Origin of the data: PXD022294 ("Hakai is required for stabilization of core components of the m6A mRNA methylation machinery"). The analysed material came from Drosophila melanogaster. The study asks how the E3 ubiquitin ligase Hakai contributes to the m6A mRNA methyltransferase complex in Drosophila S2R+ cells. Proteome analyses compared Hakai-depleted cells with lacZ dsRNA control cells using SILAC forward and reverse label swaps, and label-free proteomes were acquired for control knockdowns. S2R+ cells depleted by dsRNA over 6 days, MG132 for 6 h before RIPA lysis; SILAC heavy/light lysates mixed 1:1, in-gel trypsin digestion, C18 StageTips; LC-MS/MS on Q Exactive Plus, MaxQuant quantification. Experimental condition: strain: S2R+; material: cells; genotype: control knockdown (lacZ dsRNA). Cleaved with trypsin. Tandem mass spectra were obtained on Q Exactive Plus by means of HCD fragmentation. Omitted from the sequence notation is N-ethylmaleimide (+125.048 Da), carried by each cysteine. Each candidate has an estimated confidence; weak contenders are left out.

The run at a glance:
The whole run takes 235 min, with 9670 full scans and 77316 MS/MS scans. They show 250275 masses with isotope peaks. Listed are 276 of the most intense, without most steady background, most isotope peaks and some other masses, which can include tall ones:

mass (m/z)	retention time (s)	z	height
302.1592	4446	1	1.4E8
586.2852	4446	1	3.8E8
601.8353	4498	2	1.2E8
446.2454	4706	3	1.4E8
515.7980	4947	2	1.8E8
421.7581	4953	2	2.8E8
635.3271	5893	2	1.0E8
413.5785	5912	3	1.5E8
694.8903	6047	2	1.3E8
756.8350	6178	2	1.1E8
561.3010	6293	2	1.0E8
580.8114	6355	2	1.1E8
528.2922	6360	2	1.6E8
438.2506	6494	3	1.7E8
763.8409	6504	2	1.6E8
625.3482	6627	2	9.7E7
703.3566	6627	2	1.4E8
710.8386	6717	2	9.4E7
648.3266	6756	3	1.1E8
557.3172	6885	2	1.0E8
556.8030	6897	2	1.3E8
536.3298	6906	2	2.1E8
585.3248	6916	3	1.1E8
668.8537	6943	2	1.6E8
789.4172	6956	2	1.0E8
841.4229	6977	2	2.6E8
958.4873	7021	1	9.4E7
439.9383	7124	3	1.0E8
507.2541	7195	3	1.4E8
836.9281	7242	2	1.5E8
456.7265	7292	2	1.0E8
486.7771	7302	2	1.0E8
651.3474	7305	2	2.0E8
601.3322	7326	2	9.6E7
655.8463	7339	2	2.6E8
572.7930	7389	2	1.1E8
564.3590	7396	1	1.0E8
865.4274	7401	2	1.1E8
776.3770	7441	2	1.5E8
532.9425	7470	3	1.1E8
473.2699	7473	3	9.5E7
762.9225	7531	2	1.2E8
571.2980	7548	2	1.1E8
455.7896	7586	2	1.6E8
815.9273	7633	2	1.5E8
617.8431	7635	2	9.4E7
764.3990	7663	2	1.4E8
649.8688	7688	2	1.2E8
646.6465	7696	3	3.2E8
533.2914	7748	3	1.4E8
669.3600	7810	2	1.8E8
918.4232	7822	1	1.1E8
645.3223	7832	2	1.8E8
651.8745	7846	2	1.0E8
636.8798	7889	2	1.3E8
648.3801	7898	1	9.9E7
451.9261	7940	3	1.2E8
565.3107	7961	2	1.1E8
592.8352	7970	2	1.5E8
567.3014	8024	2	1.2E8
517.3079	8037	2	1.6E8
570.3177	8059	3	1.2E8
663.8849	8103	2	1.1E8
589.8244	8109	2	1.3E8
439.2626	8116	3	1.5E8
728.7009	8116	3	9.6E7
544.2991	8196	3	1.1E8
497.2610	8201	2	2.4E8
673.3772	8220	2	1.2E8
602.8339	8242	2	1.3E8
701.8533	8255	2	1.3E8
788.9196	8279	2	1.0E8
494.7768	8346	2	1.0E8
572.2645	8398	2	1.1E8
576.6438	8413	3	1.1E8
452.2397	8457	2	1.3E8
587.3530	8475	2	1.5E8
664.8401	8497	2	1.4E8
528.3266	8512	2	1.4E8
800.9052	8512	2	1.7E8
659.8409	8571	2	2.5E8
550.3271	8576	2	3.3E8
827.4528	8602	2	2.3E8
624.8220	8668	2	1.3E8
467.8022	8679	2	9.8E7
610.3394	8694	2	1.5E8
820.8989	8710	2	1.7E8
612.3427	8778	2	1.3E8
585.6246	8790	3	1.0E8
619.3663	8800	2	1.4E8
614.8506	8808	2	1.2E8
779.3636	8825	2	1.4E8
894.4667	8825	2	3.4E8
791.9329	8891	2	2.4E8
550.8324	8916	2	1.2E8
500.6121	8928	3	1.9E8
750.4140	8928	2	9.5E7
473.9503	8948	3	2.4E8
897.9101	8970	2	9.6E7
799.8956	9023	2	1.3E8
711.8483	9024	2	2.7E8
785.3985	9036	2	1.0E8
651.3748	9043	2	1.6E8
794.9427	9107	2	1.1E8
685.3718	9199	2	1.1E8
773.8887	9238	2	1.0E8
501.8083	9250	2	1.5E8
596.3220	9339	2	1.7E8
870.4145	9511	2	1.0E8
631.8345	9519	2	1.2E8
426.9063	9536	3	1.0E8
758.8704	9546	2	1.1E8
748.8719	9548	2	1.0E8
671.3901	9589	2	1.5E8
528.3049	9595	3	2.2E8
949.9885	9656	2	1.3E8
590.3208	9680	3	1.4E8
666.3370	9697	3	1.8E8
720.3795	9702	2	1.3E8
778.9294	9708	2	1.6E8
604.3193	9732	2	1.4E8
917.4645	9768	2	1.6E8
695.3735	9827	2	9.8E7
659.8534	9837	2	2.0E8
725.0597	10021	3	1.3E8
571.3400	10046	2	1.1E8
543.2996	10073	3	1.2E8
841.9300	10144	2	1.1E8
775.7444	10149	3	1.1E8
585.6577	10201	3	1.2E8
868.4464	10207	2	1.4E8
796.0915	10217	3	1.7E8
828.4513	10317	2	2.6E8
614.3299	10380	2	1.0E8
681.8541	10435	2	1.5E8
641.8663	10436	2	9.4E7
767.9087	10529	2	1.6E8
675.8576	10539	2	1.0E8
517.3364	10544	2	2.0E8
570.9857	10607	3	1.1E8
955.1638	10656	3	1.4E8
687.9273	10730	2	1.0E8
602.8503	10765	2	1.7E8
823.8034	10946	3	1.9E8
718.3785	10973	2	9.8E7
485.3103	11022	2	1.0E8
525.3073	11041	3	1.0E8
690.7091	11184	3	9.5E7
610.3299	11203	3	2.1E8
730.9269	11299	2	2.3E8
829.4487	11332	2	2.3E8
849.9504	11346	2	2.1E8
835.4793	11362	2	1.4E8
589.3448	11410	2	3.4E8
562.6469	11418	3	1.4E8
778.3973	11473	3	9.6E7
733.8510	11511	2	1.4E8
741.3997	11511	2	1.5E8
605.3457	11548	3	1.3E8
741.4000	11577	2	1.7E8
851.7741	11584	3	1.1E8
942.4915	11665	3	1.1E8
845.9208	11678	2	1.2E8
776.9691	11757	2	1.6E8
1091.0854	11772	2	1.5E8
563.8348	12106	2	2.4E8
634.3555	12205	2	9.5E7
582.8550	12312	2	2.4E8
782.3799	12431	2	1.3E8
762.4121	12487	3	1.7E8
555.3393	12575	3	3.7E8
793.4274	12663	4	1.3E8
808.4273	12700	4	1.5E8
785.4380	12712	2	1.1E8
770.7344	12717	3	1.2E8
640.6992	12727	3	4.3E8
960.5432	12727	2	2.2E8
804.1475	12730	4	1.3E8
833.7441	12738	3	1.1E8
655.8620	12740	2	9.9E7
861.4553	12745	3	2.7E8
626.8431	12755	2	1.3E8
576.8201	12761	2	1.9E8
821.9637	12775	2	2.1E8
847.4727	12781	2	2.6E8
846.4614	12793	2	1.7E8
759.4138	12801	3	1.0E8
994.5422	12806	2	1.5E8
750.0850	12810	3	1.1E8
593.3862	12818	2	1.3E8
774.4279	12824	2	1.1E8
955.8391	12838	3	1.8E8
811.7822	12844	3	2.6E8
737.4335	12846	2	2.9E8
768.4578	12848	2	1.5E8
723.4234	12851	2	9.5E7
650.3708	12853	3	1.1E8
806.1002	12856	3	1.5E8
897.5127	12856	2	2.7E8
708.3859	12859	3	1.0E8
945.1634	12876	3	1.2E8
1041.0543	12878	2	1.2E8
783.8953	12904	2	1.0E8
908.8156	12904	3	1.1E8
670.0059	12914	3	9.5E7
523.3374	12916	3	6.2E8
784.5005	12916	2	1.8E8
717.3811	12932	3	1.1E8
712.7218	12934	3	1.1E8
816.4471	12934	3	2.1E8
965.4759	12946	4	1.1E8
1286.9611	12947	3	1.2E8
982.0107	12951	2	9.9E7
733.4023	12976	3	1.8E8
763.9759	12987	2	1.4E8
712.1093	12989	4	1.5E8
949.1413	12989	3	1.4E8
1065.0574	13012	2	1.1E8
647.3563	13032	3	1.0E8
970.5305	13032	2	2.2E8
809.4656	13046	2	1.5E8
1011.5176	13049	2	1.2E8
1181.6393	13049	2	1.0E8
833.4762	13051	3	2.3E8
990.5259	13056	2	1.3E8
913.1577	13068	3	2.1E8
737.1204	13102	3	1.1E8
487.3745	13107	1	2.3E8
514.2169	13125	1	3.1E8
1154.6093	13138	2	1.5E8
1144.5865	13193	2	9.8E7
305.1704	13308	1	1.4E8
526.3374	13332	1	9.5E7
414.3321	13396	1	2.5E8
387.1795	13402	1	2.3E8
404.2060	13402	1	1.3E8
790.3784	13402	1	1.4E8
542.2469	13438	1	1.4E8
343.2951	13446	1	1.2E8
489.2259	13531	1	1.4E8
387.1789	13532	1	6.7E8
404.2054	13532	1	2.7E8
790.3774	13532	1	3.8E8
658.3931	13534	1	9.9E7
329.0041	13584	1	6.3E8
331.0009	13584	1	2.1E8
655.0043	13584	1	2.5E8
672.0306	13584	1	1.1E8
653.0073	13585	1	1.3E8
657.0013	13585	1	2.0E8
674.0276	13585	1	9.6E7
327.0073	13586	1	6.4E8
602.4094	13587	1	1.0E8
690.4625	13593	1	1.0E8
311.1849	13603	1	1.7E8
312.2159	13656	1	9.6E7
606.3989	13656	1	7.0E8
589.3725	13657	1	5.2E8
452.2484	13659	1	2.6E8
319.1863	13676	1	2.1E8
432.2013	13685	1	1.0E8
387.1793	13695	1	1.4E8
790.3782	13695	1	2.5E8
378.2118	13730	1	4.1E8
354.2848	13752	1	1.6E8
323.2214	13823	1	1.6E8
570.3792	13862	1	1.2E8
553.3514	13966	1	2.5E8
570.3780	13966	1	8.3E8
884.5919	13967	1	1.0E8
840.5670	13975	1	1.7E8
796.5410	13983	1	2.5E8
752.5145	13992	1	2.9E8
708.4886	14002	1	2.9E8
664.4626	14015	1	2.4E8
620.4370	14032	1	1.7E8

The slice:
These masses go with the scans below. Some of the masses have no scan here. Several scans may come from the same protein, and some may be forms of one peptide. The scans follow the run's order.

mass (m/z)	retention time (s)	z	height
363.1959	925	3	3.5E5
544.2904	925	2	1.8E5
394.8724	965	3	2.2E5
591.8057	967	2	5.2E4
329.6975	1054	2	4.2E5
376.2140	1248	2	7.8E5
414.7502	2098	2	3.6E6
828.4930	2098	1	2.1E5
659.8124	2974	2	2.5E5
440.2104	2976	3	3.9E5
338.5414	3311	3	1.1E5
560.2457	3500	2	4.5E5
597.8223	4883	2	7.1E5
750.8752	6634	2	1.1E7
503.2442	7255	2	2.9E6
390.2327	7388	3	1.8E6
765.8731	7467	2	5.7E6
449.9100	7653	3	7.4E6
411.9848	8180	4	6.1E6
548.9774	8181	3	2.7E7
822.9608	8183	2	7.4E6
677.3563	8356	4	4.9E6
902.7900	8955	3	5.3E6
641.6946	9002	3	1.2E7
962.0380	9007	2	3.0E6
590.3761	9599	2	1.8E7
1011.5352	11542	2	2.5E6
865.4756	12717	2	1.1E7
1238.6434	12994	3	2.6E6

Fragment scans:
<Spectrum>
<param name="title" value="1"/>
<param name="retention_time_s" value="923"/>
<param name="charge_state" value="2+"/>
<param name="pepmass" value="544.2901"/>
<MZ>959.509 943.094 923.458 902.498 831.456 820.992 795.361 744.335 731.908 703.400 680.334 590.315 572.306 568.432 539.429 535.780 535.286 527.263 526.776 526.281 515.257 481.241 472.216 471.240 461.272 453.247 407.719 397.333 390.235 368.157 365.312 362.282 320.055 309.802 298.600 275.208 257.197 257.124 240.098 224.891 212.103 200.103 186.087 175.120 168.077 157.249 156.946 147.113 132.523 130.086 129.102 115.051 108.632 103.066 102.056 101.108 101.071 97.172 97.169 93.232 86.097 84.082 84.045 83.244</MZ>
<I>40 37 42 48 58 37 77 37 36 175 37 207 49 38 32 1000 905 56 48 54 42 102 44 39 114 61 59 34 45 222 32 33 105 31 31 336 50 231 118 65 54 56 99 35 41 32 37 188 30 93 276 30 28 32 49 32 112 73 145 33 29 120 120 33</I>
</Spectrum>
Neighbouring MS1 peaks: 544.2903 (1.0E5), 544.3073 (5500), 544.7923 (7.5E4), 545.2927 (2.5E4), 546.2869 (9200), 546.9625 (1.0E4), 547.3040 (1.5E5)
Shortlist:
- QGAQIEADKK - 99%
From: Trifunctional purine biosynthetic protein adenosine-3 (Gart, P00967)
Identified fragments:
147.113  y1+ +K
275.208  y2+ +K
390.235  y3+ +D
461.272  y4+ +A
590.315  y5+ +E
703.400  y6+ +I
831.456  y7+ +Q
902.498  y8+ +A
959.509  y9+ +G
186.087  b2+ +QG
257.124  b3+ +A
471.240  b9++
129.102  y1-H2O+
130.086  y1-NH3+
257.197  y2-H2O+
572.306  y5-H2O+
407.719  y7-NH3++
168.077  b2-H2O+
240.098  b3-NH3+
368.157  b4-NH3+
481.241  b5-NH3+
680.334  b7-H2O+
795.361  b8-H2O+
923.458  b9-H2O+
101.071  a1+
535.286  precursor-H2O++
535.780  precursor-NH3++
200.103  internal AQ
84.045  imm E-H2O
84.082  imm K-NH3
86.097  imm L/I
101.108  imm K
102.056  imm E

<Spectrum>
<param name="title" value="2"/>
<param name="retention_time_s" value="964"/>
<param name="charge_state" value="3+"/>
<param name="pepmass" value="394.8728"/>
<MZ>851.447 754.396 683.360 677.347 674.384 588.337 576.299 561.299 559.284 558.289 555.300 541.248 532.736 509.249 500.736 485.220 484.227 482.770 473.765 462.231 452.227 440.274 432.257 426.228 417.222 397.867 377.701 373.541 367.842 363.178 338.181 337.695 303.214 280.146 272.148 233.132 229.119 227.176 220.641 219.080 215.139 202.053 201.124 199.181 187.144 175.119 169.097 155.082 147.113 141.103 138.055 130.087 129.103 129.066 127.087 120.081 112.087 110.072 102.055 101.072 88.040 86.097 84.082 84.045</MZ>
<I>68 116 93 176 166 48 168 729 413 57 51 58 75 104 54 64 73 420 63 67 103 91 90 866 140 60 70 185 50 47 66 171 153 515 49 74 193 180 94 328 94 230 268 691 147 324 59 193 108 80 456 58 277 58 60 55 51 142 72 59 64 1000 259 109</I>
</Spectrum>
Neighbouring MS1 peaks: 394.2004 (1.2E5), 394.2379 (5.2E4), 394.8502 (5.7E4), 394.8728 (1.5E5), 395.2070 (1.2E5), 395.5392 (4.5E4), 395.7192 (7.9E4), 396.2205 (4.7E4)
Shortlist:
- AM(ox)LPAQDHKR - 99%
From: Trifunctional purine biosynthetic protein adenosine-3 (Gart, P00967)
Identified fragments:
175.119  y1+ +R
303.214  y2+ +K
440.274  y3+ +H
220.641  y3++
555.300  y4+ +D
683.360  y5+ +Q
754.396  y6+ +A
377.701  y6++
851.447  y7+ +P
426.228  y7++
482.770  y8++ +L
219.080  b2+ +AM(ox)
417.222  y7-H2O++
473.765  y8-H2O++
155.082  b2-CH4SO+
373.541  precursor-CH4SO+++
509.249  internal QDHK
84.045  imm Q-NH3
84.082  imm K-NH3
86.097  imm L/I
88.040  imm D
101.072  imm Q
110.072  imm H
112.087  imm R-NH3

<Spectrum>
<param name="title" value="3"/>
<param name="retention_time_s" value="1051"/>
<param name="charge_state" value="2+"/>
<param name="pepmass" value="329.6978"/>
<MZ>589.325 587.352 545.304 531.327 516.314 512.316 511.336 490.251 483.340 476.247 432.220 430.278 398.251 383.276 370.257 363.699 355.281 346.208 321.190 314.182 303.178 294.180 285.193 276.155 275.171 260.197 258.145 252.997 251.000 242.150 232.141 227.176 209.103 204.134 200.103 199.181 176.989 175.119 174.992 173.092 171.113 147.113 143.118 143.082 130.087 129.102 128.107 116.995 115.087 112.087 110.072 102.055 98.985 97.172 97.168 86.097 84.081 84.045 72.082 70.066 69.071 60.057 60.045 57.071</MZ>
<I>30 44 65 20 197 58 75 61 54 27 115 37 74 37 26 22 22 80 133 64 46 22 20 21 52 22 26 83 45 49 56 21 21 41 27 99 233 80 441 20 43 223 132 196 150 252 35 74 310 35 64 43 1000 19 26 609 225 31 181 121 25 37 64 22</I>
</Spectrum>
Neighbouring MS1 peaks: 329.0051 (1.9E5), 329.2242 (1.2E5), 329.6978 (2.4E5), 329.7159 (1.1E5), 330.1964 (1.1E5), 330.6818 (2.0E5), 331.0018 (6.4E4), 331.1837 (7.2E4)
Shortlist:
- AAGLAAGK - 99%
From: Trifunctional purine biosynthetic protein adenosine-3 (Gart, P00967)
Identified fragments:
147.113  y1+ +K
204.134  y2+ +G
275.171  y3+ +A
346.208  y4+ +A
516.314  y6+ +GL
587.352  y7+ +A
294.180  y7++
143.082  b2+ +AA
200.103  b3+ +G
129.102  y1-H2O+
130.087  y1-NH3+
258.145  y3-NH3+
115.087  a2+
242.150  internal AGL
84.081  imm K-NH3
86.097  imm L/I

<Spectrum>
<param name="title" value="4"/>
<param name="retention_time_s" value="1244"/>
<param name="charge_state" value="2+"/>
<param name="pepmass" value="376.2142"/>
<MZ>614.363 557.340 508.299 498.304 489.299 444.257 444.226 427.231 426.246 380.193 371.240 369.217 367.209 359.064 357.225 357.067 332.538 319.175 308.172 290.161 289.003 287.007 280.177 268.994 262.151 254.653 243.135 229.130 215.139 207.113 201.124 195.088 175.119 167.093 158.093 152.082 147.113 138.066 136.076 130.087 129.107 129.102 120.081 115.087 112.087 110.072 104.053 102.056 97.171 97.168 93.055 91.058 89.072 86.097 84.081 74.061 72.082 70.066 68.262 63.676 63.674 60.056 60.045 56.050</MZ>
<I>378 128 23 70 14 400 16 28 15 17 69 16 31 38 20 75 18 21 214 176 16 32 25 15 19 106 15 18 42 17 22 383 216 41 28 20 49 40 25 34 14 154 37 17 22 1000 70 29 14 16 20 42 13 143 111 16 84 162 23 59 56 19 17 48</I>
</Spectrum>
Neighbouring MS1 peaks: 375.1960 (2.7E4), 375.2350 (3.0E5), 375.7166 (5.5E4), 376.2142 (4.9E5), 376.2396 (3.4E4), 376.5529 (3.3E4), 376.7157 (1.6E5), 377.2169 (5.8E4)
Shortlist:
- HGIPTAR - 98%
From: Trifunctional purine biosynthetic protein adenosine-3 (Gart, P00967)
Identified fragments:
175.119  y1+ +R
444.257  y4+ +PTA
557.340  y5+ +I
614.363  y6+ +G
195.088  b2+ +HG
308.172  b3+ +I
158.093  y1-NH3+
229.130  y2-NH3+
426.246  y4-H2O+
427.231  y4-NH3+
290.161  b3-H2O+
167.093  a2+
280.177  a3+
367.209  precursor-H2O++
70.066  imm P
74.061  imm T
86.097  imm L/I
110.072  imm H
112.087  imm R-NH3

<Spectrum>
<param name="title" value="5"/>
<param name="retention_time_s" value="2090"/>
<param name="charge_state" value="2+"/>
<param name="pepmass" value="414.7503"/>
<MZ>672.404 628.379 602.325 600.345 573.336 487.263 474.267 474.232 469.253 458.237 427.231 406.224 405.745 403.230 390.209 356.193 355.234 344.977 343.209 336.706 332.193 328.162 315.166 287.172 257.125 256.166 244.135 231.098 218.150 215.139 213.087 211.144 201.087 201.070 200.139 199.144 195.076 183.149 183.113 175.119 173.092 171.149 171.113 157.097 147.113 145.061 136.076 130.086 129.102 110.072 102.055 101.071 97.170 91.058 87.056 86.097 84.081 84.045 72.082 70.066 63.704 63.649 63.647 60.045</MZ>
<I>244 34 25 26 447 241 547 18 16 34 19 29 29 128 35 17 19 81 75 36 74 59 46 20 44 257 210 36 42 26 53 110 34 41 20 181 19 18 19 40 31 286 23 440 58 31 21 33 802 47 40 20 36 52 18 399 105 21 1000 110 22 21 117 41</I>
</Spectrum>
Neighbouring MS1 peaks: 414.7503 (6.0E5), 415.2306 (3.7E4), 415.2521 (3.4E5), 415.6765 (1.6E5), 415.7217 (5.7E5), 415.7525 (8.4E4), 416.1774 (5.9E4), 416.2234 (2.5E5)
Shortlist:
- GVVVAANAK - 99%
From: Trifunctional purine biosynthetic protein adenosine-3 (Gart, P00967)
Identified fragments:
147.113  y1+ +K
218.150  y2+ +A
332.193  y3+ +N
403.230  y4+ +A
474.267  y5+ +A
573.336  y6+ +V
287.172  y6++
672.404  y7+ +V
336.706  y7++
157.097  b2+ +GV
256.166  b3+ +V
355.234  b4+ +V
130.086  y1-NH3+
200.139  y2-H2O+
315.166  y3-NH3+
129.102  a2+
405.745  precursor-H2O++
171.113  internal VA
171.149  internal VV-CO
199.144  internal VV
257.125  internal AAN
328.162  internal AANA
356.193  internal VAAN
72.082  imm V
84.081  imm K-NH3
87.056  imm N

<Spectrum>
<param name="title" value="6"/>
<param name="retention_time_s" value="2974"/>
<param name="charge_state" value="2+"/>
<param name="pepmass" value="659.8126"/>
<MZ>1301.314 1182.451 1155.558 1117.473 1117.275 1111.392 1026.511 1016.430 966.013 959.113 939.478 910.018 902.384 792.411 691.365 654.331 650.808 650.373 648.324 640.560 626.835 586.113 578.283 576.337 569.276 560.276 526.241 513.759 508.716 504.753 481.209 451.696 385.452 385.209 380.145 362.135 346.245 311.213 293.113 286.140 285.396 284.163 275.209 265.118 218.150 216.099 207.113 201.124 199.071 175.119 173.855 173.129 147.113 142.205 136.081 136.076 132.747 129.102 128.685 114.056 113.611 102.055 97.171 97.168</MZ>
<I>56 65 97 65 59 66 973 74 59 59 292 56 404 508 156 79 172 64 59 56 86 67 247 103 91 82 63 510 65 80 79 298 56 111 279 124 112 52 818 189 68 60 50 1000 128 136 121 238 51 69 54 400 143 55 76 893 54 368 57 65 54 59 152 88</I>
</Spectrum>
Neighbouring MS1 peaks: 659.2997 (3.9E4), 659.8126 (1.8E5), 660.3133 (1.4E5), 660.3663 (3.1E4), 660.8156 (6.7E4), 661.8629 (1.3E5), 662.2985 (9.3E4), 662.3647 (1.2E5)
Shortlist:
- YESFTDTEKAK - 99%
From: Trifunctional purine biosynthetic protein adenosine-3 (Gart, P00967)
Identified fragments:
147.113  y1+ +K
218.150  y2+ +A
346.245  y3+ +K
576.337  y5+ +TE
691.365  y6+ +D
792.411  y7+ +T
939.478  y8+ +F
1026.511  y9+ +S
513.759  y9++
1155.558  y10+ +E
578.283  y10++
293.113  b2+ +YE
380.145  b3+ +S
129.102  y1-H2O+
201.124  y2-NH3+
504.753  y9-H2O++
569.276  y10-H2O++
362.135  b3-H2O+
265.118  a2+
650.808  precursor-H2O++
102.055  imm E
136.076  imm Y

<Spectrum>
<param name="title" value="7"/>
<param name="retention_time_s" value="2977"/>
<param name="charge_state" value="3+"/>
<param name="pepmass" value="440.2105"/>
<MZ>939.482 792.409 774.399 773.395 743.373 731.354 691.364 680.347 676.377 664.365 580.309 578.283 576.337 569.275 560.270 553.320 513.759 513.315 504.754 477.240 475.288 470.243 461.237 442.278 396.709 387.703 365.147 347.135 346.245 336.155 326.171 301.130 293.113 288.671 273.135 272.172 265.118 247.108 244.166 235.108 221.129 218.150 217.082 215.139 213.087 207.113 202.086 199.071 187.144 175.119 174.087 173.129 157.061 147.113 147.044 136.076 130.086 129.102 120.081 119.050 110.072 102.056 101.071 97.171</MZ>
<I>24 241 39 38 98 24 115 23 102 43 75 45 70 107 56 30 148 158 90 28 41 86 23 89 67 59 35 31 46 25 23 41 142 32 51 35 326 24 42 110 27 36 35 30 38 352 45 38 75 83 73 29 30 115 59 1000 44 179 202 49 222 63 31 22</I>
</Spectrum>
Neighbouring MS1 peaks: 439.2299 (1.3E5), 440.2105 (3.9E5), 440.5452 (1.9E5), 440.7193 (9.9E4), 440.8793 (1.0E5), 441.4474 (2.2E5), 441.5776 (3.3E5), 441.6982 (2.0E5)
Same neutral mass as scan 6, in a different charge state and at about the same time. Shared peaks include scan 6's y2+, y3+, y5+, y6+, y7+, y8+, y9++ and y10++.
Shortlist:
- YESFTDTEKAK - 99%
From: Trifunctional purine biosynthetic protein adenosine-3 (Gart, P00967)
Identified fragments:
147.113  y1+ +K
218.150  y2+ +A
346.245  y3+ +K
475.288  y4+ +E
576.337  y5+ +T
288.671  y5++
691.364  y6+ +D
792.409  y7+ +T
396.709  y7++
939.482  y8+ +F
470.243  y8++
513.759  y9++ +S
578.283  y10++ +E
293.113  b2+ +YE
129.102  y1-H2O+
130.086  y1-NH3+
774.399  y7-H2O+
387.703  y7-H2O++
461.237  y8-H2O++
504.754  y9-H2O++
569.275  y10-H2O++
265.118  a2+
199.071  internal ES-H2O
207.113  internal SF-CO
217.082  internal ES
235.108  internal SF
336.155  internal SFT
102.056  imm E
120.081  imm F
136.076  imm Y
Apparently also in the isolation window: NSYAAVPR, charge 2, m/z 439.23; its peaks: y1+ 175.119, y2+ 272.172, b3+ 365.147, y4+ 442.278, y5+ 513.315, y6+ 676.377

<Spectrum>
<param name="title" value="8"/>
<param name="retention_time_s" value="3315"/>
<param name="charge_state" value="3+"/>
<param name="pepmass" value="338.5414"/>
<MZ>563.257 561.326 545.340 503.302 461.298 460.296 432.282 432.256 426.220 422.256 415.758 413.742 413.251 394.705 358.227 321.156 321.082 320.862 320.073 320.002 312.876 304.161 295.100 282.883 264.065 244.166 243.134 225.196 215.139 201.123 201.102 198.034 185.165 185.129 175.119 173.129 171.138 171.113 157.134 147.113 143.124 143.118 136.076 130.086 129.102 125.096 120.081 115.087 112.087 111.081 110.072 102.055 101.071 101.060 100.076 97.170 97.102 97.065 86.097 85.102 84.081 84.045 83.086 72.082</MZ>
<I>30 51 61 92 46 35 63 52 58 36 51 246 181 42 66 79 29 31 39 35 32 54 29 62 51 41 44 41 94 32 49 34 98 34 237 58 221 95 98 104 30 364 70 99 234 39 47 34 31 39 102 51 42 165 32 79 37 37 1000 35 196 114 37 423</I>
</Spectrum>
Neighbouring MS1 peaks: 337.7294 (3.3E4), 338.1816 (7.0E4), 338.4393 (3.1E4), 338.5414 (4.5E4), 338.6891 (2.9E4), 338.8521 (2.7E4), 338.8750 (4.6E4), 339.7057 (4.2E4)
Shortlist:
- AVQGLIKER - 80%
From: Trifunctional purine biosynthetic protein adenosine-3 (Gart, P00967), if the peptide is right
Identified fragments:
175.119  y1+ +R
304.161  y2+ +E
432.256  y3+ +K
545.340  y4+ +I
358.227  y6++ +GL
422.256  y7++ +Q
171.113  b2+ +AV
413.251  y7-H2O++
413.742  y7-NH3++
143.118  a2+
72.082  imm V
84.045  imm E-H2O
84.081  imm K-NH3
86.097  imm L/I
101.071  imm Q
102.055  imm E
112.087  imm R-NH3

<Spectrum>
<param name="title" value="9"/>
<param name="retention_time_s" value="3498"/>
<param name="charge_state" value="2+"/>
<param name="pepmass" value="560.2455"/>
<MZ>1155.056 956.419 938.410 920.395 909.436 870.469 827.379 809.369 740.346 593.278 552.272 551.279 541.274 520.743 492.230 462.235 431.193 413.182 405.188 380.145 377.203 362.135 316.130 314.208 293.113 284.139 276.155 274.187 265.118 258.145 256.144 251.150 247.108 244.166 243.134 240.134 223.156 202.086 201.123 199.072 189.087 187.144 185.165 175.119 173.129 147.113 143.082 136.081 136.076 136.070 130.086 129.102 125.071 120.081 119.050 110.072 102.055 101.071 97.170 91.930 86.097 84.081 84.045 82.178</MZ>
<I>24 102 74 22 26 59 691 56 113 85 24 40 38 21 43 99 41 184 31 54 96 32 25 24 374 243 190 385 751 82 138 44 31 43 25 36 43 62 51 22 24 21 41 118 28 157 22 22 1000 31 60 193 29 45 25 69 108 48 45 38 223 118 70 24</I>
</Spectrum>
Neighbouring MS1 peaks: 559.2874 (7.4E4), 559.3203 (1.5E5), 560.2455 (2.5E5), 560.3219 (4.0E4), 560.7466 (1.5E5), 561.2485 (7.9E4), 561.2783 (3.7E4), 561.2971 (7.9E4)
Relative to scan 7, the neutral mass is about 199.13 Da lighter. The peaks in common include scan 7's b2+ and y1+. Shifted by that mass: scan 7's y4+ to 276.155 (y2+ here), y5+ to 377.203 (y3+ here), y6+ to 492.230 (y4+ here), y7+ to 593.278 (y5+ here), y8+ to 740.346 (y6+ here).
Shortlist:
- YESFTDTEK - 99%
From: Trifunctional purine biosynthetic protein adenosine-3 (Gart, P00967)
Identified fragments:
147.113  y1+ +K
276.155  y2+ +E
377.203  y3+ +T
492.230  y4+ +D
593.278  y5+ +T
740.346  y6+ +F
827.379  y7+ +S
956.419  y8+ +E
293.113  b2+ +YE
380.145  b3+ +S
129.102  y1-H2O+
130.086  y1-NH3+
258.145  y2-H2O+
809.369  y7-H2O+
405.188  y7-H2O++
938.410  y8-H2O+
362.135  b3-H2O+
265.118  a2+
84.045  imm E-H2O
84.081  imm K-NH3
102.055  imm E
120.081  imm F
136.076  imm Y

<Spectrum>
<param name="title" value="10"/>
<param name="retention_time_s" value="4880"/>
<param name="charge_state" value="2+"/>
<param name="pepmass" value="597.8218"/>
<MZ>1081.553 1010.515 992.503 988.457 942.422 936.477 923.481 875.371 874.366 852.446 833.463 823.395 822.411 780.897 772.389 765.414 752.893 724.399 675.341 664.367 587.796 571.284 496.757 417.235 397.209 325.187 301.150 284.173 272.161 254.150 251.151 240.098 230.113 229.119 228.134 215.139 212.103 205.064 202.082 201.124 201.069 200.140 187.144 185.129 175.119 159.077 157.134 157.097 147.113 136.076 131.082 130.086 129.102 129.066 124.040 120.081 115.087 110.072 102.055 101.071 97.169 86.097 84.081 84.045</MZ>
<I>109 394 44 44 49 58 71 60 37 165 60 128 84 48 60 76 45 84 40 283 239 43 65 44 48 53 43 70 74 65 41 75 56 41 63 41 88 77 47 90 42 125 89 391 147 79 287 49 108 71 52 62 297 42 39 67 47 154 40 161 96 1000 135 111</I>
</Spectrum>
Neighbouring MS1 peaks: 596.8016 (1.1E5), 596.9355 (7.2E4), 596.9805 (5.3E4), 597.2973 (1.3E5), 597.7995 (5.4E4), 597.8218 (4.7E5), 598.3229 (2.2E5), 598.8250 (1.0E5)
Shortlist:
- IASASTPGLSYK - 99%
From: Trifunctional purine biosynthetic protein adenosine-3 (Gart, P00967)
Identified fragments:
147.113  y1+ +K
397.209  y3+ +SY
664.367  y6+ +PGL
765.414  y7+ +T
852.446  y8+ +S
923.481  y9+ +A
1010.515  y10+ +S
1081.553  y11+ +A
185.129  b2+ +IA
272.161  b3+ +S
129.102  y1-H2O+
130.086  y1-NH3+
992.503  y10-H2O+
496.757  y10-H2O++
254.150  b3-H2O+
325.187  b4-H2O+
157.134  a2+
131.082  internal AS-CO
159.077  internal AS
201.124  internal LS
212.103  internal ASA-H2O
230.113  internal ASA
84.081  imm K-NH3
86.097  imm L/I
136.076  imm Y

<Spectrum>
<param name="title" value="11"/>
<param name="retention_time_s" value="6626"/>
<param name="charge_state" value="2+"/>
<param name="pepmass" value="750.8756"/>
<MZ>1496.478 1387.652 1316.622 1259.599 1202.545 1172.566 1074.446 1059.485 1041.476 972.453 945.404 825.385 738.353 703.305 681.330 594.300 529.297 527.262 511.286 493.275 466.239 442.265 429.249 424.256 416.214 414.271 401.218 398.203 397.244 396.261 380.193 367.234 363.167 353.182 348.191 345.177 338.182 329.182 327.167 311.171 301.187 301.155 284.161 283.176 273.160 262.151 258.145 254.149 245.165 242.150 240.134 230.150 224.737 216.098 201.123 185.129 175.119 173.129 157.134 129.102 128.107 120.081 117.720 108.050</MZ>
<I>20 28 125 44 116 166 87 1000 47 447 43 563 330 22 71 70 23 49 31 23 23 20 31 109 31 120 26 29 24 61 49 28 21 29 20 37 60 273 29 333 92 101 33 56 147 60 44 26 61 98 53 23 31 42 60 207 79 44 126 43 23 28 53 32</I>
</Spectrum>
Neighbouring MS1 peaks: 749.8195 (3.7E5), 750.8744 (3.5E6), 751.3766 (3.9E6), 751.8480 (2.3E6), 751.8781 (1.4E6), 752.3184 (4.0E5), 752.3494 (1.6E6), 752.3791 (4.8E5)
Shortlist:
- LAGSISFSGSGAQYR - 99%
From: Trifunctional purine biosynthetic protein adenosine-3 (Gart, P00967)
Identified fragments:
175.119  y1+ +R
338.182  y2+ +Y
466.239  y3+ +Q
594.300  y5+ +GA
681.330  y6+ +S
738.353  y7+ +G
825.385  y8+ +S
972.453  y9+ +F
1059.485  y10+ +S
1172.566  y11+ +I
1259.599  y12+ +S
1316.622  y13+ +G
1387.652  y14+ +A
185.129  b2+ +LA
242.150  b3+ +G
329.182  b4+ +S
442.265  b5+ +I
529.297  b6+ +S
1041.476  y10-H2O+
311.171  b4-H2O+
424.256  b5-H2O+
511.286  b6-H2O+
157.134  a2+
301.187  a4+
414.271  a5+
173.129  internal SI-CO
201.123  internal SI
216.098  internal AGS
240.134  internal GSI-H2O
258.145  internal GSI
345.177  internal GSIS
348.191  internal ISF
363.167  internal AQY
120.081  imm F

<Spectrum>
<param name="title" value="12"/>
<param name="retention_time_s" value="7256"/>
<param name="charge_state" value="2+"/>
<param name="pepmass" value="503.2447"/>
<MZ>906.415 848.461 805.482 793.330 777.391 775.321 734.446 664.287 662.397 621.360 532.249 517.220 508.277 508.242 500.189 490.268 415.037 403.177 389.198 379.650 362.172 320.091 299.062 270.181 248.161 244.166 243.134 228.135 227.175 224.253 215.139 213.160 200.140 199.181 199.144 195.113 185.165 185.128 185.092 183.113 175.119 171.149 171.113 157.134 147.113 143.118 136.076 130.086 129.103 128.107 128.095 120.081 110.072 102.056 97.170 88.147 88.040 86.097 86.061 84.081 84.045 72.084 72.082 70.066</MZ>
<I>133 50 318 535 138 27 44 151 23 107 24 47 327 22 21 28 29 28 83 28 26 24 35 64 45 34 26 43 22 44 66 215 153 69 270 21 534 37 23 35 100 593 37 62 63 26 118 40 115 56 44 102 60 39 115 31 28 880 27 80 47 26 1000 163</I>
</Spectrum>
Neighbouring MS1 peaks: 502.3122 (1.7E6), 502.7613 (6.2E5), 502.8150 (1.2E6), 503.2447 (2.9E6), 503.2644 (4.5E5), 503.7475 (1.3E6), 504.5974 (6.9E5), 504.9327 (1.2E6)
Shortlist:
- VLEFNCR - 99%
From: Trifunctional purine biosynthetic protein adenosine-3 (Gart, P00967)
Identified fragments:
175.119  y1+ +R
403.177  y2+ +C
517.220  y3+ +N
664.287  y4+ +F
793.330  y5+ +E
906.415  y6+ +L
213.160  b2+ +VL
500.189  y3-NH3+
775.321  y5-H2O+
185.165  a2+
215.139  internal LE-CO
243.134  internal LE
72.082  imm V
84.045  imm E-H2O
86.097  imm L/I
102.056  imm E
120.081  imm F
Apparently also in the isolation window: VVAILPYTK, charge 2, m/z 502.31; its peaks: y1+ 147.113, b2+ 199.144, y2+ 248.161, b3+ 270.181, y4+ 508.277, y5+ 621.360, y6+ 734.446, y7+ 805.482

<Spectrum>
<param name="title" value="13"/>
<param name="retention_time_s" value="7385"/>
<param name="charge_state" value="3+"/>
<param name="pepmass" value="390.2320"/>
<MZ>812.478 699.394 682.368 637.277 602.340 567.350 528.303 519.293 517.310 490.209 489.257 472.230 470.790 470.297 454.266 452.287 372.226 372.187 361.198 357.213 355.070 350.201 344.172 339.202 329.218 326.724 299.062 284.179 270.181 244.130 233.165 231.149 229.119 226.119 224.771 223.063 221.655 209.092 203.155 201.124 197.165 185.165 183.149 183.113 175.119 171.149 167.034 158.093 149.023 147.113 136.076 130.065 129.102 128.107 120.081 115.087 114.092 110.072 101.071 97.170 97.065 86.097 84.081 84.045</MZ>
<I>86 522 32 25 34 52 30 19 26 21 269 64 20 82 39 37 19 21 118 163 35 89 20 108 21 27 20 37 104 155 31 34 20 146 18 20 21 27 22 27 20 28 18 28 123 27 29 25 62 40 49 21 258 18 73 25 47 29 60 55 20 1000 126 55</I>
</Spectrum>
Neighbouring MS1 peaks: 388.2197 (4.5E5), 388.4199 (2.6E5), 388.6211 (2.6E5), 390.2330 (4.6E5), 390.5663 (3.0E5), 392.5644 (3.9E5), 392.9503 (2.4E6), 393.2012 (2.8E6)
Shortlist:
- LDKIPLQWR - 99%
From: Trifunctional purine biosynthetic protein adenosine-3 (Gart, P00967)
Identified fragments:
175.119  y1+ +R
361.198  y2+ +W
489.257  y3+ +Q
602.340  y4+ +L
699.394  y5+ +P
350.201  y5++
812.478  y6+ +I
470.790  y7++ +K
528.303  y8++ +D
229.119  b2+ +LD
357.213  b3+ +K
470.297  b4+ +I
567.350  b5+ +P
284.179  b5++
158.093  y1-NH3+
344.172  y2-NH3+
472.230  y3-NH3+
682.368  y5-NH3+
519.293  y8-H2O++
339.202  b3-H2O+
452.287  b4-H2O+
201.124  a2+
329.218  a3+
244.130  internal DK
454.266  internal DKIP
84.045  imm Q-NH3
84.081  imm K-NH3
86.097  imm L/I
101.071  imm Q

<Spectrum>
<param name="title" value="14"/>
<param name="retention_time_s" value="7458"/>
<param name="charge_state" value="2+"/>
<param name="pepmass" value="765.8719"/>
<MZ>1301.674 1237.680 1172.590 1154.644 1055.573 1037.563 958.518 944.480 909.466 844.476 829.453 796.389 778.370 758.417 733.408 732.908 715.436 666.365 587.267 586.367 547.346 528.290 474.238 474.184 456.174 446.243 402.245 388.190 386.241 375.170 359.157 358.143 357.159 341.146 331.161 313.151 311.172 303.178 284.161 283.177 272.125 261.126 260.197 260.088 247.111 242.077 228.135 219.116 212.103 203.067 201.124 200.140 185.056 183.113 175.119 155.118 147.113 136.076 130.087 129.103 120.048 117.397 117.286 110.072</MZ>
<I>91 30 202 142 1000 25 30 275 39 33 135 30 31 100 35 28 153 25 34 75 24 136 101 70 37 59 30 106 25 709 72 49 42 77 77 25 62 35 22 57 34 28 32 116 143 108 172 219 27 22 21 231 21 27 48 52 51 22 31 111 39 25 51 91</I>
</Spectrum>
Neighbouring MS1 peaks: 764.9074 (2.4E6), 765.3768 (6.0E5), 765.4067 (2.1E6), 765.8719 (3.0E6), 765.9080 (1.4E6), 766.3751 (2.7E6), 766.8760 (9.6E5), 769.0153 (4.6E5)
Shortlist:
- DSGVDIDAGDALVQR - 99%
From: Trifunctional purine biosynthetic protein adenosine-3 (Gart, P00967)
Identified fragments:
175.119  y1+ +R
303.178  y2+ +Q
402.245  y3+ +V
586.367  y5+ +AL
758.417  y7+ +GD
829.453  y8+ +A
944.480  y9+ +D
1172.590  y11+ +DI
203.067  b2+ +DS
260.088  b3+ +G
359.157  b4+ +V
474.184  b5+ +D
587.267  b6+ +I
185.056  b2-H2O+
242.077  b3-H2O+
341.146  b4-H2O+
456.174  b5-H2O+
331.161  a4+
272.125  internal GVD
Apparently also in the isolation window: NIM(ox)VPNEPASTVLK, charge 2, m/z 764.91; its peaks: y1+ 147.113, b2+ 228.135, y2+ 260.197, b3+ 375.170, b4+ 474.238, y5+ 547.346, y7+ 715.436, y8+ 844.476, y9+ 958.518, y10+ 1055.573, y11+ 1154.644, y12+ 1301.674

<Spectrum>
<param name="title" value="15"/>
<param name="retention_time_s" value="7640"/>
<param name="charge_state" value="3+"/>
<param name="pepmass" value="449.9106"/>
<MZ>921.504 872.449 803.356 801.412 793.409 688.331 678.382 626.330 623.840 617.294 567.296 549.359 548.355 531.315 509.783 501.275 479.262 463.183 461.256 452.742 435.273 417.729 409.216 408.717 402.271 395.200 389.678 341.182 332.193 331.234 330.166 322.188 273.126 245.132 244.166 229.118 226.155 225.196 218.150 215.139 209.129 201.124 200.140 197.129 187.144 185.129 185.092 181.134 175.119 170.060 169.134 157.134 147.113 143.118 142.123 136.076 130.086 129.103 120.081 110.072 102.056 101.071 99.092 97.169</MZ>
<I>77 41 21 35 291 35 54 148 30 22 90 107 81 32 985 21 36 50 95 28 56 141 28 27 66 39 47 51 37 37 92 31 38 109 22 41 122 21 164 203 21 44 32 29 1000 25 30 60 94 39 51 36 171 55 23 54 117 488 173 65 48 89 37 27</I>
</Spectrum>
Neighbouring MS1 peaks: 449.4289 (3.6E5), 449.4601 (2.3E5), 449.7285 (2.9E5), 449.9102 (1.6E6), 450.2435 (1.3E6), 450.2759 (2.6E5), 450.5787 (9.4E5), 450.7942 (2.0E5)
Shortlist:
- TLDPKDFEAIAK - 99%
From: Trifunctional purine biosynthetic protein adenosine-3 (Gart, P00967)
Identified fragments:
147.113  y1+ +K
218.150  y2+ +A
331.234  y3+ +I
402.271  y4+ +A
531.315  y5+ +E
678.382  y6+ +F
793.409  y7+ +D
921.504  y8+ +K
461.256  y8++
509.783  y9++ +P
567.296  y10++ +D
623.840  y11++ +L
215.139  b2+ +TL
330.166  b3+ +D
129.103  y1-H2O+
130.086  y1-NH3+
200.140  y2-H2O+
201.124  y2-NH3+
452.742  y8-NH3++
501.275  y9-NH3++
197.129  b2-H2O+
187.144  a2+
157.134  internal AI-CO
185.129  internal AI
226.155  internal PK
229.118  internal LD
341.182  internal DPK
463.183  internal DFEA
617.294  internal PKDFE
688.331  internal PKDFEA
102.056  imm E
120.081  imm F

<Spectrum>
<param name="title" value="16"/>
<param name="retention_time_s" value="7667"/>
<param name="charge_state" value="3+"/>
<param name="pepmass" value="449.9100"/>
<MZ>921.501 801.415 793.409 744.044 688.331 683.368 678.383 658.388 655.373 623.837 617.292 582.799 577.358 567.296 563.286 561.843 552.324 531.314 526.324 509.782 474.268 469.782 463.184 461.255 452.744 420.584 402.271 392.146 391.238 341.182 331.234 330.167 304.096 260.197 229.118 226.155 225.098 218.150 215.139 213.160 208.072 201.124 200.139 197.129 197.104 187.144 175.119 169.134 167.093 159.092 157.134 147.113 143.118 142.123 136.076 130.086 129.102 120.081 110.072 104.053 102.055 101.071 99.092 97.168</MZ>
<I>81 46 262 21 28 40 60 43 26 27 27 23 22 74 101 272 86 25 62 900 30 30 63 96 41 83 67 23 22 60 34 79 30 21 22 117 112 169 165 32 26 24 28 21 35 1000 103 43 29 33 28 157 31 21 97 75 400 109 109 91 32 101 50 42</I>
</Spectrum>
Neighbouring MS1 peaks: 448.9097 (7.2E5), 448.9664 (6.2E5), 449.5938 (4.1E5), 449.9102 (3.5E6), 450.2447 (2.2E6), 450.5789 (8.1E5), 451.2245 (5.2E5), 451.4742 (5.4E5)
The same precursor as scan 15 and at about the same time. The peaks in common include that scan's y5+, y6+, y7+, y8+, y8++, y9++, y10++ and y11++.
Shortlist:
- TLDPKDFEAIAK - 99%
From: Trifunctional purine biosynthetic protein adenosine-3 (Gart, P00967)
Identified fragments:
147.113  y1+ +K
218.150  y2+ +A
331.234  y3+ +I
402.271  y4+ +A
531.314  y5+ +E
678.383  y6+ +F
793.409  y7+ +D
921.501  y8+ +K
461.255  y8++
509.782  y9++ +P
567.296  y10++ +D
623.837  y11++ +L
215.139  b2+ +TL
330.167  b3+ +D
129.102  y1-H2O+
130.086  y1-NH3+
200.139  y2-H2O+
201.124  y2-NH3+
452.744  y8-NH3++
197.129  b2-H2O+
187.144  a2+
226.155  internal PK
229.118  internal LD
341.182  internal DPK
392.146  internal DFE
463.184  internal DFEA
617.292  internal PKDFE
688.331  internal PKDFEA
102.055  imm E
120.081  imm F

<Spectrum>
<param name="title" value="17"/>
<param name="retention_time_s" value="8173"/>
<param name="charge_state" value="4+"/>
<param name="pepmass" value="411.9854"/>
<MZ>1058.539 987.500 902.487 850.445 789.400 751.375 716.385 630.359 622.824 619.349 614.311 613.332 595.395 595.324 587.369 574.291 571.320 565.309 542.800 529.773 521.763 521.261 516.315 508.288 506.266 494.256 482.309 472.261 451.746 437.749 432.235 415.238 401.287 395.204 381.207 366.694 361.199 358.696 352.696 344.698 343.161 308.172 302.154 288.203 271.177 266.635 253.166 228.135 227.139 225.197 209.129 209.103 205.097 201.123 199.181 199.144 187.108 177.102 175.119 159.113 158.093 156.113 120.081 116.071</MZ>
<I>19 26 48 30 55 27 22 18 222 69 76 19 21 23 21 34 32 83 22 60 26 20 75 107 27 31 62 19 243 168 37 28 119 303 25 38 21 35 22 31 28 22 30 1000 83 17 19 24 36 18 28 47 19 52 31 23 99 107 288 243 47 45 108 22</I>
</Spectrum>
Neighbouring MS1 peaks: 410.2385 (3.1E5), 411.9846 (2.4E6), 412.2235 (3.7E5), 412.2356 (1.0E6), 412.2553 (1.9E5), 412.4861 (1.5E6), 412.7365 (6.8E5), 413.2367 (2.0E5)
Shortlist:
- SVAHVTHGLLNDILR - 99%
From: Trifunctional purine biosynthetic protein adenosine-3 (Gart, P00967)
Identified fragments:
175.119  y1+ +R
288.203  y2+ +L
401.287  y3+ +I
516.315  y4+ +D
630.359  y5+ +N
187.108  b2+ +SV
395.204  b4+ +AH
595.324  b6+ +VT
366.694  b7++ +H
789.400  b8+ +G
902.487  b9+ +L
451.746  b9++
508.288  b10++ +L
565.309  b11++ +N
622.824  b12++ +D
158.093  y1-NH3+
271.177  y2-NH3+
613.332  y5-NH3+
614.311  b12-NH3++
159.113  a2+
201.123  internal VT
209.103  internal AH
228.135  internal LN
308.172  internal VAH
343.161  internal LND

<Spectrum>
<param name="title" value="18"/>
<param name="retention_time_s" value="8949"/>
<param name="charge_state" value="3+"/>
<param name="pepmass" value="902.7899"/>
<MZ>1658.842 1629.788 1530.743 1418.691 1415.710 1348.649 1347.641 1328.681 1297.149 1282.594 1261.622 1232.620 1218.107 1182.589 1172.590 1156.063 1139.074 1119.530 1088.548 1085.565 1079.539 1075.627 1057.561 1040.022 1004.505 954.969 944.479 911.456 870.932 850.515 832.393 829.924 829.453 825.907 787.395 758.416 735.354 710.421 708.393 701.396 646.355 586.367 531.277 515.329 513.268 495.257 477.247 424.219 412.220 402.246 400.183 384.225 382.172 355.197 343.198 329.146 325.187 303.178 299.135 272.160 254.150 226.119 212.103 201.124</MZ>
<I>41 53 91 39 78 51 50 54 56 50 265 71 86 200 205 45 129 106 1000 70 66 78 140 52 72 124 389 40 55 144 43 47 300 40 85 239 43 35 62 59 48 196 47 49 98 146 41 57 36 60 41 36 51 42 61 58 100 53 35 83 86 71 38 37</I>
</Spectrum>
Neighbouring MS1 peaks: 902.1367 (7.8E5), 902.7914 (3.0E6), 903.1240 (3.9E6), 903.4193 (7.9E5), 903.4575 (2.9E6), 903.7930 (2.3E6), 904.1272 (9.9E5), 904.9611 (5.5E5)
Compared with scan 14, the neutral mass is about 1175.62 Da heavier. The peaks in common include that scan's y2+, y3+, y5+, y7+, y8+, y9+ and y11+.
Shortlist:
- IASASTPGLSYKDSGVDIDAGDALVQR - 99%
From: Trifunctional purine biosynthetic protein adenosine-3 (Gart, P00967)
Identified fragments:
303.178  y2+ +QR
402.246  y3+ +V
515.329  y4+ +L
586.367  y5+ +A
701.396  y6+ +D
758.416  y7+ +G
829.453  y8+ +A
944.479  y9+ +D
1057.561  y10+ +I
1172.590  y11+ +D
1328.681  y13+ +GV
1415.710  y14+ +S
1530.743  y15+ +D
1658.842  y16+ +K
829.924  y16++
911.456  y17++ +Y
954.969  y18++ +S
1040.022  y20++ +GL
1088.548  y21++ +P
1139.074  y22++ +T
1182.589  y23++ +S
1218.107  y24++ +A
1261.622  y25++ +S
1297.149  y26++ +A
272.160  b3+ +IAS
343.198  b4+ +A
531.277  b6+ +ST
1079.539  y21-H2O++
254.150  b3-H2O+
325.187  b4-H2O+
412.220  b5-H2O+
513.268  b6-H2O+
1418.691  b15-NH3+
201.124  internal LS
355.197  internal PGLS
646.355  internal PGLSYK

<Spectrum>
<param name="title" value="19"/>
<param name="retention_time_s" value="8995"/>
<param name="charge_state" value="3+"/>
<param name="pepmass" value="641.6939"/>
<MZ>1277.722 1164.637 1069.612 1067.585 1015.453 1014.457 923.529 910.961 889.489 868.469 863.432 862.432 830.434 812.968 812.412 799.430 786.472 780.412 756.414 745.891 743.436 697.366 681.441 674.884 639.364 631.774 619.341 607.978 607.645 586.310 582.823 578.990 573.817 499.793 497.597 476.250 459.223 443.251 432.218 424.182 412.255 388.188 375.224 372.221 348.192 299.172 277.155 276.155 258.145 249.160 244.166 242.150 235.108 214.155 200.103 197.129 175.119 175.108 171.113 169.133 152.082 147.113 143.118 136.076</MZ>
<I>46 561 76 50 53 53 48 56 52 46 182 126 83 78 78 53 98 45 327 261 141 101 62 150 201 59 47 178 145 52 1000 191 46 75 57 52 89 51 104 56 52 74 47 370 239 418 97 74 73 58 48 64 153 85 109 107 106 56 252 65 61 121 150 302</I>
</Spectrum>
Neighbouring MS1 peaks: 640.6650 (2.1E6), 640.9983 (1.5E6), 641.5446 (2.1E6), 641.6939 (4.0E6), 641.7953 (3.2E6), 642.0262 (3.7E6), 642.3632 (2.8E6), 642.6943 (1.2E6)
Shortlist:
- VAQIYALPGSHGIQLVEK - 99%
From: Trifunctional purine biosynthetic protein adenosine-3 (Gart, P00967)
Identified fragments:
147.113  y1+ +K
276.155  y2+ +E
375.224  y3+ +V
786.472  y7+
923.529  y8+ +H
1067.585  y10+ +GS
1164.637  y11+ +P
582.823  y11++
1277.722  y12+ +L
639.364  y12++
674.884  y13++ +A
756.414  y14++ +Y
171.113  b2+ +VA
299.172  b3+ +Q
412.255  b4+ +I
258.145  y2-H2O+
573.817  y11-H2O++
868.469  y16-NH3++
143.118  a2+
200.103  internal AQ
214.155  internal QI-CO
235.108  internal YA
242.150  internal QI
249.160  internal IY-CO
277.155  internal IY
348.192  internal IYA
476.250  internal AQIY
136.076  imm Y

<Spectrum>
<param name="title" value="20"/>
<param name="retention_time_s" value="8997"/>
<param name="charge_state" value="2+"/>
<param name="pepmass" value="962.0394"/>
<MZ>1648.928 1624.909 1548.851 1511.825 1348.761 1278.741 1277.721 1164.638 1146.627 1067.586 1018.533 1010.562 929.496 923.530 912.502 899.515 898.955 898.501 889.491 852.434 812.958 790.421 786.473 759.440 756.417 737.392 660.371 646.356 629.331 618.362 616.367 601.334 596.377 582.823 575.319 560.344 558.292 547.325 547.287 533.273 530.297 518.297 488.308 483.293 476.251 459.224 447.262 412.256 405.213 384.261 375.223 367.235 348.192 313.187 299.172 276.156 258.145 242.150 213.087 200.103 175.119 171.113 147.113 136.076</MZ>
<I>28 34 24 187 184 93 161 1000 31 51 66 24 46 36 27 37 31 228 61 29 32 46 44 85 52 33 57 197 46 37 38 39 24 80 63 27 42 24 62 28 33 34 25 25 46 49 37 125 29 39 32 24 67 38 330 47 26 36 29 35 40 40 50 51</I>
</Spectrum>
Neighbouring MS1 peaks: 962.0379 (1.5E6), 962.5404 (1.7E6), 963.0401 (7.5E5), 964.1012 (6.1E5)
The same neutral mass as scan 19, at another charge and at about the same time. Recurring here: scan 19's y3+, y7+, y8+, y10+, y11+, y11++, y12+ and y14++.
Shortlist:
- VAQIYALPGSHGIQLVEK - 99%
From: Trifunctional purine biosynthetic protein adenosine-3 (Gart, P00967)
Identified fragments:
147.113  y1+ +K
276.156  y2+ +E
375.223  y3+ +V
488.308  y4+ +L
616.367  y5+ +Q
786.473  y7+ +GI
923.530  y8+ +H
1010.562  y9+ +S
1067.586  y10+ +G
1164.638  y11+ +P
582.823  y11++
1277.721  y12+ +L
1348.761  y13+ +A
1511.825  y14+ +Y
756.417  y14++
1624.909  y15+ +I
812.958  y15++
912.502  y17++ +AQ
171.113  b2+ +VA
299.172  b3+ +Q
412.256  b4+ +I
575.319  b5+ +Y
646.356  b6+ +A
759.440  b7+ +L
1548.851  b15+
258.145  y2-H2O+
1146.627  y11-H2O+
558.292  b5-NH3+
629.331  b6-NH3+
384.261  a4+
547.325  a5+
618.362  a6+
200.103  internal AQ
242.150  internal QI
313.187  internal AQI
348.192  internal IYA
405.213  internal QIY
476.251  internal AQIY
136.076  imm Y

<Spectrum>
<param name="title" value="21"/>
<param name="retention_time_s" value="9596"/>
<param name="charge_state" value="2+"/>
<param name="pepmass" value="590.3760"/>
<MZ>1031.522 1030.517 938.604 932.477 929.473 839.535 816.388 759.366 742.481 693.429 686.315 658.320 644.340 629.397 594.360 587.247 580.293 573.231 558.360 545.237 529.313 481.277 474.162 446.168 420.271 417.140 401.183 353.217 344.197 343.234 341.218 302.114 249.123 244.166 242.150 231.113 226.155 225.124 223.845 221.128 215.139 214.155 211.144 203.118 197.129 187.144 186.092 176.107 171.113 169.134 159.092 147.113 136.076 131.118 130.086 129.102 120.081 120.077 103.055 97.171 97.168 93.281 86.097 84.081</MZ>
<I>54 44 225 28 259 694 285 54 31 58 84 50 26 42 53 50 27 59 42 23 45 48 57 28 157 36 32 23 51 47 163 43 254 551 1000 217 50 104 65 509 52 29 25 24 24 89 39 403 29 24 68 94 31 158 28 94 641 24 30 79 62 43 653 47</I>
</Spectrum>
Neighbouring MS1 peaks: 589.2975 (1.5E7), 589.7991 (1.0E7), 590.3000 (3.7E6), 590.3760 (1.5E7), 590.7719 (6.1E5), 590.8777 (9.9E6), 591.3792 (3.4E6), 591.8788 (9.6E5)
Shortlist:
- LQVPLAAQLVK - 99%
From: Trifunctional purine biosynthetic protein adenosine-3 (Gart, P00967)
Identified fragments:
147.113  y1+ +K
558.360  y5+
629.397  y6+ +A
742.481  y7+ +L
839.535  y8+ +P
420.271  y8++
938.604  y9+ +V
242.150  b2+ +LQ
341.218  b3+ +V
693.429  b7+
129.102  y1-H2O+
130.086  y1-NH3+
225.124  b2-NH3+
214.155  a2+
353.217  internal PLAA
481.277  internal PLAAQ
594.360  internal PLAAQL
84.081  imm K-NH3
86.097  imm L/I
Apparently also in the isolation window: FTLGDDWVPK, charge 2, m/z 589.30; its peaks: y2+ 244.166, b2+ 249.123, y3+ 343.234, y4+ 529.313, y5+ 644.340, y6+ 759.366, y7+ 816.388, y8+ 929.473, y9+ 1030.517

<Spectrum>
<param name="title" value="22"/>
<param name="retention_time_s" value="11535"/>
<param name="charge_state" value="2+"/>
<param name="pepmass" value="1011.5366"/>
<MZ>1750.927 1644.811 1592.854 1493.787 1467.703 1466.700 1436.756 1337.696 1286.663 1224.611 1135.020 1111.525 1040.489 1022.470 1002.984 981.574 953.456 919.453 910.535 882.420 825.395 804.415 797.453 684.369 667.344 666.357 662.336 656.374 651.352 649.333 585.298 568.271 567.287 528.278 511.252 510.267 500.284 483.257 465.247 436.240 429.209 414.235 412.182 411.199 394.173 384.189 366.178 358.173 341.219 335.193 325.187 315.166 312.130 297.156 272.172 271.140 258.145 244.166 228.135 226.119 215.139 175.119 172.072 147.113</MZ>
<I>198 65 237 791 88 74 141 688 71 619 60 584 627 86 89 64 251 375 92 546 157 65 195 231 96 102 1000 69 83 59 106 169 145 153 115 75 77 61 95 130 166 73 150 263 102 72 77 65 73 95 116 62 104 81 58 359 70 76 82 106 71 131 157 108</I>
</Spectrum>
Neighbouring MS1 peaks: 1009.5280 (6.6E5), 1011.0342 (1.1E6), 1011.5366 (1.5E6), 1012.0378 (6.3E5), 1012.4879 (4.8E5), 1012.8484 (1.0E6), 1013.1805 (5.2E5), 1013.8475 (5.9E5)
Shortlist:
- NGVSAVGVILASAGYPETSTK selected as M+1 - 99%
From: Trifunctional purine biosynthetic protein adenosine-3 (Gart, P00967)
Identified fragments:
147.113  y1+ +K
335.193  y3+ +ST
436.240  y4+ +T
662.336  y6+ +PE
825.395  y7+ +Y
882.420  y8+ +G
953.456  y9+ +A
1040.489  y10+ +S
1111.525  y11+ +A
1224.611  y12+ +L
1337.696  y13+ +I
1436.756  y14+ +V
1493.787  y15+ +G
1592.854  y16+ +V
1750.927  y18+ +SA
172.072  b2+ +NG
271.140  b3+ +V
358.173  b4+ +S
429.209  b5+ +A
528.278  b6+ +V
585.298  b7+ +G
684.369  b8+ +V
797.453  b9+ +I
910.535  b10+ +L
981.574  b11+ +A
411.199  b5-H2O+
412.182  b5-NH3+
510.267  b6-H2O+
511.252  b6-NH3+
567.287  b7-H2O+
568.271  b7-NH3+
666.357  b8-H2O+
667.344  b8-NH3+
500.284  a6+
656.374  a8+
228.135  internal AVG
258.145  internal VSA
315.166  internal GVSA

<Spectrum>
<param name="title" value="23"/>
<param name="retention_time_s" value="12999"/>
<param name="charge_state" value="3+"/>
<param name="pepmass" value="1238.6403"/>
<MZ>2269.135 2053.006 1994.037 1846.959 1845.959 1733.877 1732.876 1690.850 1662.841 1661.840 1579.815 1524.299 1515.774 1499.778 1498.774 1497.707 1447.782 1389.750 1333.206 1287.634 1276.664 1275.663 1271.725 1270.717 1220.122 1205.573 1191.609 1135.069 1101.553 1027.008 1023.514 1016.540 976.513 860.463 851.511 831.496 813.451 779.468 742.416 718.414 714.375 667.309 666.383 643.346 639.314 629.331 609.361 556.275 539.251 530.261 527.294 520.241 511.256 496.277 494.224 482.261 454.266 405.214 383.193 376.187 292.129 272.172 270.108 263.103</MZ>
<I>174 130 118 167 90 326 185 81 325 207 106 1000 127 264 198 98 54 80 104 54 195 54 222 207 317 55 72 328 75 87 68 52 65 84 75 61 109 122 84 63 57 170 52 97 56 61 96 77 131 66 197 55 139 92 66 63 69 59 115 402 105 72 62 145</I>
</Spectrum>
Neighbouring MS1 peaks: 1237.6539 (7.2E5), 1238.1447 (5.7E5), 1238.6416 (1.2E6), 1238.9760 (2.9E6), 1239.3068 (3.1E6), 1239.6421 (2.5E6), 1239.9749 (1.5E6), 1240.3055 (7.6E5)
Shortlist:
- FDLYQPGDLLIGLPSSGLHCAGFNEILTQLAASK - 90%
From: Trifunctional purine biosynthetic protein adenosine-3 (Gart, P00967)
Identified fragments:
718.414  y7+
831.496  y8+ +L
1690.850  y15+
2269.135  y21+
1135.069  y21++
1191.609  y22++ +L
1220.122  y23++ +G
1276.664  y24++ +I
1333.206  y25++ +L
1389.750  y26++ +L
1524.299  y29++ +PGD
263.103  b2+ +FD
376.187  b3+ +L
539.251  b4+ +Y
667.309  b5+ +Q
1275.663  b11+
1515.774  y29-NH3++
1579.815  y30-NH3++
511.256  a4+
639.314  a5+
270.108  internal PGD
292.129  internal YQ
383.193  internal PGDL
405.214  internal LYQ
496.277  internal PGDLL
520.241  internal DLYQ
609.361  internal PGDLLI

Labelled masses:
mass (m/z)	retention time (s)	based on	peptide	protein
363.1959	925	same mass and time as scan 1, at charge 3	QGAQIEADKK	Gart
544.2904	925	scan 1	QGAQIEADKK	Gart
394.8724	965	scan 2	AM(ox)LPAQDHKR	Gart
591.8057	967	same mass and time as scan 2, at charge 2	AM(ox)LPAQDHKR	Gart
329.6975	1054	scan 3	AAGLAAGK	Gart
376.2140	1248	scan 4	HGIPTAR	Gart
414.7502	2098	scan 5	GVVVAANAK	Gart
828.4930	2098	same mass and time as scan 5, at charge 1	GVVVAANAK	Gart
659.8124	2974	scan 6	YESFTDTEKAK	Gart
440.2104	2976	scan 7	YESFTDTEKAK	Gart
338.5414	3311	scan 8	AVQGLIKER (uncertain)	Gart, if the peptide is right
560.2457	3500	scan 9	YESFTDTEK	Gart
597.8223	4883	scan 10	IASASTPGLSYK	Gart
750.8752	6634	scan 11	LAGSISFSGSGAQYR	Gart
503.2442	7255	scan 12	VLEFNCR	Gart
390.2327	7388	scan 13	LDKIPLQWR	Gart
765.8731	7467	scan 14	DSGVDIDAGDALVQR	Gart
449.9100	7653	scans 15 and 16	TLDPKDFEAIAK	Gart
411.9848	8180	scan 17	SVAHVTHGLLNDILR	Gart
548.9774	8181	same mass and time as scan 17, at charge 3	SVAHVTHGLLNDILR	Gart
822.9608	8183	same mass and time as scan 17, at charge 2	SVAHVTHGLLNDILR	Gart
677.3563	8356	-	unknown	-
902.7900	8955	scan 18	IASASTPGLSYKDSGVDIDAGDALVQR	Gart
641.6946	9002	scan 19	VAQIYALPGSHGIQLVEK	Gart
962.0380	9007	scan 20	VAQIYALPGSHGIQLVEK	Gart
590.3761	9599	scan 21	LQVPLAAQLVK	Gart
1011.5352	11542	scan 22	NGVSAVGVILASAGYPETSTK selected as M+1	Gart
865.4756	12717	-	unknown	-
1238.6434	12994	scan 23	FDLYQPGDLLIGLPSSGLHCAGFNEILTQLAASK	Gart

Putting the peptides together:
- Scans 1, 2, 3, 4, 5, 6, 7, 9, 10, 11, 12, 13, 14, 15, 16, 17, 18, 19, 20, 21, 22 and 23: 19 peptides of Trifunctional purine biosynthetic protein adenosine-3 (Gart, P00967). These scans cover residues 27-44, 52-63, 102-111, 120-137, 152-168, 214-223, 289-295, 324-353, 410-424, 434-460, 550-560, 609-642 and 687-701 of its 1353 residues. Scan 8 may belong here too.